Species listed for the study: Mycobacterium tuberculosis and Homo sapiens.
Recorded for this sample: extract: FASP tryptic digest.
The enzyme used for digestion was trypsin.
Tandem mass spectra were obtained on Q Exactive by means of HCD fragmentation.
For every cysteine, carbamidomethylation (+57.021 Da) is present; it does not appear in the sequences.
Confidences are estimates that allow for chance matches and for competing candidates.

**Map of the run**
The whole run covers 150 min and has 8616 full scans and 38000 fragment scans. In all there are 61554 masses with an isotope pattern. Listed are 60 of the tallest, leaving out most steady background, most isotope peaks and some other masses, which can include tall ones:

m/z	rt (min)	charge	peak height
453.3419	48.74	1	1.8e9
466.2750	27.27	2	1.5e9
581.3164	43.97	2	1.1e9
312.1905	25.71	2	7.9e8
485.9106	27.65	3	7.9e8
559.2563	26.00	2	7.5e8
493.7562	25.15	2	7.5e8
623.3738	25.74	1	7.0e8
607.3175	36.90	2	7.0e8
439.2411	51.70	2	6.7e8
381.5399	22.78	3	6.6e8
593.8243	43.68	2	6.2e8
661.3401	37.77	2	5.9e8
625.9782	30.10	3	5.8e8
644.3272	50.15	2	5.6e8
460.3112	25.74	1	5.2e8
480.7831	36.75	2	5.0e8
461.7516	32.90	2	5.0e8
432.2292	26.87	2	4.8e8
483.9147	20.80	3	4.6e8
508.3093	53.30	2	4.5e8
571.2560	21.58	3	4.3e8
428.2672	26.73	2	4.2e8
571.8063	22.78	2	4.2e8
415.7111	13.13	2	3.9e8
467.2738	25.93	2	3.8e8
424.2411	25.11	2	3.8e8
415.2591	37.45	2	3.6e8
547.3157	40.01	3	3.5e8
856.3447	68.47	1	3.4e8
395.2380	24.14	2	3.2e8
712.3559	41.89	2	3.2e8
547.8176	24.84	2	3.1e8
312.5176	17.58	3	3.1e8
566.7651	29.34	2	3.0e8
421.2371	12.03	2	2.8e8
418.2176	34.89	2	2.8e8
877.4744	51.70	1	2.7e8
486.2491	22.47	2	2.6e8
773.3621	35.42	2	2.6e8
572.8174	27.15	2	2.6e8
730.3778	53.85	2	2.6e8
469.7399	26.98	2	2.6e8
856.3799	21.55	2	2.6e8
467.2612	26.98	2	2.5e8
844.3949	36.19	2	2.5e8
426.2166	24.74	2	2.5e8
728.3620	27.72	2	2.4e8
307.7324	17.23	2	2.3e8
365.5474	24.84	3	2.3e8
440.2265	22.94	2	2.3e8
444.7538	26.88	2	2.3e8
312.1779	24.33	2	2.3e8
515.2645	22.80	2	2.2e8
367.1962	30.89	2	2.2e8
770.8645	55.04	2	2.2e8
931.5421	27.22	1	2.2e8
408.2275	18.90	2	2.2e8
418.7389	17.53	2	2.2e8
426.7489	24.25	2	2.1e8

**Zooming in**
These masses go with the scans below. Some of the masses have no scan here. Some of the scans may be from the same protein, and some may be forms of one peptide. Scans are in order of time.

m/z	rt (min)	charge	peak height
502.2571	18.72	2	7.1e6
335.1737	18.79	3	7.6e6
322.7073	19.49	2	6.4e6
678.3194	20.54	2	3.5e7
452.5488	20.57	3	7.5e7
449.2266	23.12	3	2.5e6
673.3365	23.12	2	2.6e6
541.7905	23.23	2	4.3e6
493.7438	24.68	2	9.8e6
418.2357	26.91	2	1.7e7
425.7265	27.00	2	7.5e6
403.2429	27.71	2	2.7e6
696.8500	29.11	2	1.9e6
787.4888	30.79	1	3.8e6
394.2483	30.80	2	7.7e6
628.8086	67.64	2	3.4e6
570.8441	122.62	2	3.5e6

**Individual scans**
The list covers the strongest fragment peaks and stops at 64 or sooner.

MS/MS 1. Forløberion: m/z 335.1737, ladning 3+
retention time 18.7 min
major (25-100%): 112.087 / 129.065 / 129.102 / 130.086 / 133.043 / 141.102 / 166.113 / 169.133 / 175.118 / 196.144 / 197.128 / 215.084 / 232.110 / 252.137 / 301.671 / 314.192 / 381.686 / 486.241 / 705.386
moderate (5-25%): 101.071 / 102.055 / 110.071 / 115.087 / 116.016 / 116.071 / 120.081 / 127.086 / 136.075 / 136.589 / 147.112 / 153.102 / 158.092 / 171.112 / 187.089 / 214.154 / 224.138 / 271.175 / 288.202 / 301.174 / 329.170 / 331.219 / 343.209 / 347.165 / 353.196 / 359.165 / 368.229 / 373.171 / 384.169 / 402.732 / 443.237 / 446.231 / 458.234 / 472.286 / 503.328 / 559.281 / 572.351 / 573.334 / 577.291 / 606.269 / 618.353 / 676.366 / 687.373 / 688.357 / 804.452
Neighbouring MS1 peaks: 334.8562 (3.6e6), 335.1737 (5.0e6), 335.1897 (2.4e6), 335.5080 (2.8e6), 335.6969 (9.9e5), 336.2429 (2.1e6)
Ion assignments: 175.118 -> y1, 331.219 -> y2, 166.113 -> y2^2, 252.137 -> y4^2, 301.671 -> y5^2, 381.686 -> y6^2, 158.092 -> y1-17, 314.192 -> y2-17, 486.241 -> y4-17, 373.171 -> y6-17^2, 224.138 -> b2-18, 384.169 -> b3-18, 101.071 -> a1, 214.154 -> a2, 329.170 -> prec-18^3, 112.087 -> imm R-17, 133.043 -> imm C(cam)
Putative peptide: QICVGDRR
ID confidence: 0.99
Apparently also in the isolation window: TPVSDRVTK [z=3] - 147.112 -> y1, 503.328 -> y4, 618.353 -> y5, 705.386 -> y6, 804.452 -> y7

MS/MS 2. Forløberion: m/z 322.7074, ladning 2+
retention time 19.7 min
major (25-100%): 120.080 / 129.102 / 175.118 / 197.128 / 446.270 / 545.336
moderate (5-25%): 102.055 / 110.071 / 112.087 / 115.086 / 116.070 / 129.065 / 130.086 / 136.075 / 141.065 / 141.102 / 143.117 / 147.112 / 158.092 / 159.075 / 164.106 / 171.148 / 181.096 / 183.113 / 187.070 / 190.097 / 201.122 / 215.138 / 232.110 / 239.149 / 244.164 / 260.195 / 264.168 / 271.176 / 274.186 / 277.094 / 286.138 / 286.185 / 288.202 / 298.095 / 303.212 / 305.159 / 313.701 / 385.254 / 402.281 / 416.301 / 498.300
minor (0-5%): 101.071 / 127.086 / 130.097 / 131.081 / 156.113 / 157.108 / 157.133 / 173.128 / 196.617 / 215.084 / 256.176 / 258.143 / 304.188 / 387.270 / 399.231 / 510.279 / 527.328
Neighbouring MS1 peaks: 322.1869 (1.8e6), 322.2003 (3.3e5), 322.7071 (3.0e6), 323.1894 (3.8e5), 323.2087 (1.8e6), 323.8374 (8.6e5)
Ion assignments: 147.112 -> y1, 271.176 -> b3, 498.300 -> b6, 129.102 -> y1-18, 130.086 -> y1-17, 183.113 -> b2-17, 313.701 -> prec-18^2
Putative peptide: KAAAVGK
ID confidence: 0.75

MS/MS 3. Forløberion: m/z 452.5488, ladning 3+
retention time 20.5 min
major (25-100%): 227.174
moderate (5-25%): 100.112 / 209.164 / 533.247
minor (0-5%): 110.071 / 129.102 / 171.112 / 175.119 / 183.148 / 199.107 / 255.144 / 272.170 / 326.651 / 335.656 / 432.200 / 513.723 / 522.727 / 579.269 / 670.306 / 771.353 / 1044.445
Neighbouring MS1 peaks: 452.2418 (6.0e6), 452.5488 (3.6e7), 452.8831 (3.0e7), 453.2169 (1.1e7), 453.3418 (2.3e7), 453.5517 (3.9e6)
Ion assignments: 175.119 -> y1, 272.170 -> y2, 432.200 -> y3, 533.247 -> y4, 670.306 -> y5, 335.656 -> y5^2, 771.353 -> y6, 1044.445 -> y9, 522.727 -> y9^2, 579.269 -> y10^2, 199.107 -> b2, 255.144 -> y2-17, 326.651 -> y5-18^2, 513.723 -> y9-18^2, 171.112 -> a2, 110.071 -> imm H
Putative peptide: TPLGDTTHTCPR
ID confidence: 0.99

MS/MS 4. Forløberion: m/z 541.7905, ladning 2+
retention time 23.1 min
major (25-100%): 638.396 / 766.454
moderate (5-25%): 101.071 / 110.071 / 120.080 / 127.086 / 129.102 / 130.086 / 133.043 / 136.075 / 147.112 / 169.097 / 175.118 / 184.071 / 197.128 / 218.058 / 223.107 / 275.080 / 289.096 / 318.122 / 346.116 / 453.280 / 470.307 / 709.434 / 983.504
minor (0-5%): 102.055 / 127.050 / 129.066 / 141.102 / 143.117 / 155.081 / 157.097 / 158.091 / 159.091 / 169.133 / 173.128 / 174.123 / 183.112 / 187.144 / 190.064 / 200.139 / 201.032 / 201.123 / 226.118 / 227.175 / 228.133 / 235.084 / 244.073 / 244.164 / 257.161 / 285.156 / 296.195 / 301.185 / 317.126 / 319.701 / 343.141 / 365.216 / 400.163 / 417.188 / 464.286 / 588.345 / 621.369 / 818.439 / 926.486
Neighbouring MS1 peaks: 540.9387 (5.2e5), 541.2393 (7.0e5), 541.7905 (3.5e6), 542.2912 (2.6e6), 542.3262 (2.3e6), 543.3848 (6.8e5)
Ion assignments: 175.118 -> y1, 470.307 -> y4, 638.396 -> y6, 319.701 -> y6^2, 709.434 -> y7, 766.454 -> y8, 926.486 -> y9, 983.504 -> y10, 157.097 -> b2, 317.126 -> b3, 158.091 -> y1-17, 257.161 -> y2-17, 453.280 -> y4-17, 621.369 -> y6-17, 129.102 -> a2, 101.071 -> GA-28 internal, 129.066 -> GA internal, 141.102 -> AP-28 internal, 169.097 -> AP internal, 169.133 -> PV-28 internal, 190.064 -> GC-28 internal, 197.128 -> PV internal, 218.058 -> GC internal, 226.118 -> GAP internal, 275.080 -> GCG internal, 289.096 -> CGA internal, 296.195 -> PVV internal, 346.116 -> GCGA internal, 365.216 -> PAPV internal, 464.286 -> PAPVV internal, 133.043 -> imm C(cam)
Putative peptide: VGCGAPAPVVR
ID confidence: 0.99

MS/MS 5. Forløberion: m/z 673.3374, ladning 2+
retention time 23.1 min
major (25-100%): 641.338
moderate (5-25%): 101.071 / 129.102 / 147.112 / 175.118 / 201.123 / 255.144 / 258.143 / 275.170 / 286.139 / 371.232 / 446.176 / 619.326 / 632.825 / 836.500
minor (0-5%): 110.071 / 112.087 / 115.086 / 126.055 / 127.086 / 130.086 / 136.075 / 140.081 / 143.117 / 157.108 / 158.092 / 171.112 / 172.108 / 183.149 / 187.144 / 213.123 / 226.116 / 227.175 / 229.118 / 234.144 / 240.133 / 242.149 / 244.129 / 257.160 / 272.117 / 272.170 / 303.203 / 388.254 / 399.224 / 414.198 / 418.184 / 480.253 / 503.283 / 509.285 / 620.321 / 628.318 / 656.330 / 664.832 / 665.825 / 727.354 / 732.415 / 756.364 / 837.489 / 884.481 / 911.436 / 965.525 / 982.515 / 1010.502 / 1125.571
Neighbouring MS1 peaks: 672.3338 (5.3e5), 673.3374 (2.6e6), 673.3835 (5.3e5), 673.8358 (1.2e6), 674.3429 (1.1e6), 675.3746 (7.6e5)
Ion assignments: 175.118 -> y1, 272.170 -> y2, 619.326 -> y5, 446.176 -> b3, 656.330 -> b5, 727.354 -> b6, 157.108 -> y1-18, 158.092 -> y1-17, 255.144 -> y2-17, 836.500 -> y8-64, 1125.571 -> y10-64, 911.436 -> b8-64, 1010.502 -> b9-64, 418.184 -> a3, 628.318 -> a5, 641.338 -> prec-64^2, 664.832 -> prec-17^2, 112.087 -> imm R-17
Putative peptide: RCEPIAM[Oxidation]TVPR
ID confidence: 0.90

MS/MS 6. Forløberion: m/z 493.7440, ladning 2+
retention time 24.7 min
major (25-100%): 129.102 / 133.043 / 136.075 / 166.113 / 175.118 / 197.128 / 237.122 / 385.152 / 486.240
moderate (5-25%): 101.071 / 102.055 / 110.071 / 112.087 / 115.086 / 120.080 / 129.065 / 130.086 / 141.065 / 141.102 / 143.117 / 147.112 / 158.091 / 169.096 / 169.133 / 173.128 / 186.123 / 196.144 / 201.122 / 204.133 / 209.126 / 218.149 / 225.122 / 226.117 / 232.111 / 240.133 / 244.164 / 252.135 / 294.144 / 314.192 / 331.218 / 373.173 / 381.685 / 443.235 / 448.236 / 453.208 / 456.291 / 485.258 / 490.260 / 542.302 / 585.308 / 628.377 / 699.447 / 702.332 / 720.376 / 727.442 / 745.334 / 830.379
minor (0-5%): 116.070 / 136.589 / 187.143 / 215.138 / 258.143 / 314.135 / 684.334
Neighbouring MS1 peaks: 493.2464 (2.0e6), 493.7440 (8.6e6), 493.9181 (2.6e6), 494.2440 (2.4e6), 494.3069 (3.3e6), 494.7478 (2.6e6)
Compared with scan 1, this peptide measures about 17.03 Da lighter. The peaks in common include scan 1's y1, y2, y4^2 and y6^2.
Ion assignments: 175.118 -> y1, 331.218 -> y2, 252.135 -> y4^2, 381.685 -> y6^2, 225.122 -> b2, 385.152 -> b3, 158.091 -> y1-17, 314.192 -> y2-17, 485.258 -> y4-18, 486.240 -> y4-17, 585.308 -> y5-17, 745.334 -> y6-17, 373.173 -> y6-17^2, 197.128 -> a2, 101.071 -> imm Q, 112.087 -> imm R-17, 133.043 -> imm C(cam)
Putative peptide: [Gln->pyro-Glu]-QICVGDRR
ID confidence: 0.99

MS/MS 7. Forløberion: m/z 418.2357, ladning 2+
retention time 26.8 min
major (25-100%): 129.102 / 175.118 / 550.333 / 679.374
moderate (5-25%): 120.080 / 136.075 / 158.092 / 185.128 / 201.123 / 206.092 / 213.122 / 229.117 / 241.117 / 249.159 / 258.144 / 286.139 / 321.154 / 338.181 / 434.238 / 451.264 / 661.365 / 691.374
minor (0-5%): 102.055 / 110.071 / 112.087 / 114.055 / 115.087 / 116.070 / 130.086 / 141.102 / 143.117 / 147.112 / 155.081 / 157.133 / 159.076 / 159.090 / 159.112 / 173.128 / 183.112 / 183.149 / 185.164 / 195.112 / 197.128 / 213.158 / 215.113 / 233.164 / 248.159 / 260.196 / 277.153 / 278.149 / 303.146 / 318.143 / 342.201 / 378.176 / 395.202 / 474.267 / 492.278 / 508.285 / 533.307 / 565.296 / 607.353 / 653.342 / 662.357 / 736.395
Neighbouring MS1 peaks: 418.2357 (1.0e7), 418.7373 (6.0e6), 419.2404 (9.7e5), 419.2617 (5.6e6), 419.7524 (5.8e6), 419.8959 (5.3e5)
Ion assignments: no assignments
Putative peptide: not identified

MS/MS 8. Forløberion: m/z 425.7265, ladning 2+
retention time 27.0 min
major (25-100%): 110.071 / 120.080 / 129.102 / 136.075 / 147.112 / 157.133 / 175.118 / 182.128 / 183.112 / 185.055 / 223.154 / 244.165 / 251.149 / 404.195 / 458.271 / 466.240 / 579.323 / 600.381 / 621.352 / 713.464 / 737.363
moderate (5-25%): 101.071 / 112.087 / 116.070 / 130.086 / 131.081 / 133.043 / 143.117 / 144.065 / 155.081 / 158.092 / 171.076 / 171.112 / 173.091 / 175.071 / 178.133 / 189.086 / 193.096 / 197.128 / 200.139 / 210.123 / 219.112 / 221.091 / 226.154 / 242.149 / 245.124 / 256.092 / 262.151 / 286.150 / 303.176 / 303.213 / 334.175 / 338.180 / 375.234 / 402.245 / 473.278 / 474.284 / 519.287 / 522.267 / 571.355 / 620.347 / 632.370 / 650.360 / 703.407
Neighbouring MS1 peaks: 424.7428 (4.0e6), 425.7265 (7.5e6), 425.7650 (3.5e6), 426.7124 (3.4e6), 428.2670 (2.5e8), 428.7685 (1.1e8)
Ion assignments: 147.112 -> y1, 244.165 -> y2, 404.195 -> y3, 737.363 -> y6, 171.112 -> b2, 334.175 -> b3, 129.102 -> y1-18, 130.086 -> y1-17, 226.154 -> y2-18, 143.117 -> a2, 133.043 -> imm C(cam), 136.075 -> imm Y
Putative peptide: IGYLCPK
ID confidence: 0.99

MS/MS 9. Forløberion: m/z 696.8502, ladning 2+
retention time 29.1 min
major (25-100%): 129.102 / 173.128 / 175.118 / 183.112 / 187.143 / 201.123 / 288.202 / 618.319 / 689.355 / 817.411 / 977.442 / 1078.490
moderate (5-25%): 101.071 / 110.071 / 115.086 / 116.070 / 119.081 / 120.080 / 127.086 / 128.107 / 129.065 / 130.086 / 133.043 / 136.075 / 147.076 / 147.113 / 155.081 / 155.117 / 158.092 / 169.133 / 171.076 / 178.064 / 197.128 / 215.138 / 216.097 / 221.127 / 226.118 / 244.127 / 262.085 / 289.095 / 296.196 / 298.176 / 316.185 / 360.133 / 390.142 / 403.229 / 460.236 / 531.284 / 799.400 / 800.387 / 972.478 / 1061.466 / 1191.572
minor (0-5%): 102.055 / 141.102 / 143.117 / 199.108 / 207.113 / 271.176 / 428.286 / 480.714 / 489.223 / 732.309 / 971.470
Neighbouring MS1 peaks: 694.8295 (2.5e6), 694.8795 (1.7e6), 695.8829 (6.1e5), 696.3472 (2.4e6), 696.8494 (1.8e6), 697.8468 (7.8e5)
Ion assignments: no assignments
Putative peptide: no peptide assigned

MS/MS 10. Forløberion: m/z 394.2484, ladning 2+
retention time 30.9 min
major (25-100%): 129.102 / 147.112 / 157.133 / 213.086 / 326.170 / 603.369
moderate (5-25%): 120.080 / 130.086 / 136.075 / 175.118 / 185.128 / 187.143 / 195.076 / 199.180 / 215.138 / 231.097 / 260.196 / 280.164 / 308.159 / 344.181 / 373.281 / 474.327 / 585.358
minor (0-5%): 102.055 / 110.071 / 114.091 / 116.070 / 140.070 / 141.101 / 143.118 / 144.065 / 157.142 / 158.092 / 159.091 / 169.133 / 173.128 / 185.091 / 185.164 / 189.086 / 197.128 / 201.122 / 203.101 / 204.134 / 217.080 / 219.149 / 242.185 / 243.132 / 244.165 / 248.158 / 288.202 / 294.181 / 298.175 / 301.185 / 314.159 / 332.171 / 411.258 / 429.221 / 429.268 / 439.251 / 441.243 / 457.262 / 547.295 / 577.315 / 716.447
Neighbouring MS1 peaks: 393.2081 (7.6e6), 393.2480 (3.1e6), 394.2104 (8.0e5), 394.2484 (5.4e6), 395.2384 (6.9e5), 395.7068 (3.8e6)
Ion assignments: 147.112 -> y1, 260.196 -> y2, 373.281 -> y3, 474.327 -> y4, 603.369 -> y5, 716.447 -> y6, 185.128 -> b2, 129.102 -> y1-18, 130.086 -> y1-17, 242.185 -> y2-18, 585.358 -> y5-18, 157.133 -> a2, 187.143 -> TL-28 internal, 197.128 -> TL-18 internal, 203.101 -> ET-28 internal, 213.086 -> ET-18 internal, 215.138 -> TL internal, 231.097 -> ET internal, 243.132 -> IE internal, 326.170 -> IET-18 internal, 344.181 -> IET internal, 457.262 -> IETL internal, 102.055 -> imm E
Putative peptide: AIETLIK
ID confidence: 0.90

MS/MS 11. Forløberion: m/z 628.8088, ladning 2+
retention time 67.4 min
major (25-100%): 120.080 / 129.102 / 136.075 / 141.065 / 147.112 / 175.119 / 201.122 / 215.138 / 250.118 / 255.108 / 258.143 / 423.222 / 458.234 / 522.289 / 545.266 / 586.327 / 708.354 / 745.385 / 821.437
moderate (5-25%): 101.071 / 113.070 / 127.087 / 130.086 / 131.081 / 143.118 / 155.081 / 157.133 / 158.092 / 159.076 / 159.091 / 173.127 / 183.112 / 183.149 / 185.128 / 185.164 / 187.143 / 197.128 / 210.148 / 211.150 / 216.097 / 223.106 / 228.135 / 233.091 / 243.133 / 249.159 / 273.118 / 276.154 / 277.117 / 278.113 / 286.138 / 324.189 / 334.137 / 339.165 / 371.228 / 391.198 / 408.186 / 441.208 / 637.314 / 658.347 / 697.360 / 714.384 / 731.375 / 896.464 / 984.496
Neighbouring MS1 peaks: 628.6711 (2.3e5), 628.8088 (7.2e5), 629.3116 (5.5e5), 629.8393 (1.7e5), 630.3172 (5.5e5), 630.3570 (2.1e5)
Ion assignments: 147.112 -> y1, 276.154 -> y2, 423.222 -> y3, 522.289 -> y4, 637.314 -> y5, 708.354 -> y6, 821.437 -> y7, 984.496 -> y8, 159.076 -> b2, 273.118 -> b3, 129.102 -> y1-18, 130.086 -> y1-17, 258.143 -> y2-18, 141.065 -> b2-18, 255.108 -> b3-18, 131.081 -> a2, 157.133 -> LA-28 internal, 185.128 -> LA internal, 216.097 -> TN internal, 250.118 -> NY-28 internal, 277.117 -> FE internal, 278.113 -> NY internal, 286.138 -> ADV internal, 391.198 -> NYL internal, 120.080 -> imm F, 136.075 -> imm Y
Putative peptide: GTNYLADVFEK
ID confidence: 0.99

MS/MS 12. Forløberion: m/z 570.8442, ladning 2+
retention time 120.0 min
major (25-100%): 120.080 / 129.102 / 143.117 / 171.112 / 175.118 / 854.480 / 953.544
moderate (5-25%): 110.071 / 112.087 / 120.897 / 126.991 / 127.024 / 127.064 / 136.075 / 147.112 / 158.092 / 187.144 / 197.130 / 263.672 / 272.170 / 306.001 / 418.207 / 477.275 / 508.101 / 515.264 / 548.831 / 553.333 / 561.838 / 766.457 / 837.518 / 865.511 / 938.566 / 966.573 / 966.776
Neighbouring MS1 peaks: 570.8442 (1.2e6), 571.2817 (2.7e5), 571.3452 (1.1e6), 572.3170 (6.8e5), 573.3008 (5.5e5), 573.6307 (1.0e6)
Ion assignments: no assignments
Putative peptide: none found

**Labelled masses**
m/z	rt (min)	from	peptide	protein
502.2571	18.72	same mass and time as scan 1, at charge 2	QICVGDRR	CTSG
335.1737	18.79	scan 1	QICVGDRR	CTSG
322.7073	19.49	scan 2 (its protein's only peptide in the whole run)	KAAAVGK (uncertain)	dctA, if the peptide is right (rests on one peptide)
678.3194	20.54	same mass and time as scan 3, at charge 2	TPLGDTTHTCPR	IGHG3
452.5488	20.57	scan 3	TPLGDTTHTCPR	IGHG3
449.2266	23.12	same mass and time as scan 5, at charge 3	RCEPIAM[Oxidation]TVPR	CORO1A
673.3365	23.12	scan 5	RCEPIAM[Oxidation]TVPR	CORO1A
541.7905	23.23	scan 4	VGCGAPAPVVR	LPO
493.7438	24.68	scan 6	[Gln->pyro-Glu]-QICVGDRR	CTSG
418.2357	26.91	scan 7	not assigned	-
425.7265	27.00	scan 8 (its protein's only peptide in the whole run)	IGYLCPK	SPINK5 (rests on one peptide)
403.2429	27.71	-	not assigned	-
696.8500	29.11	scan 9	not assigned	-
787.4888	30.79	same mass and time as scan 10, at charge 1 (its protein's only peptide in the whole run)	AIETLIK	S100A14 (or a close relative) (rests on one peptide)
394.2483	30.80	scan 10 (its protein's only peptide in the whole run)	AIETLIK	S100A14 (or a close relative) (rests on one peptide)
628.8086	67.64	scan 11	GTNYLADVFEK	S100A7
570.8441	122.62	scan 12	not assigned	-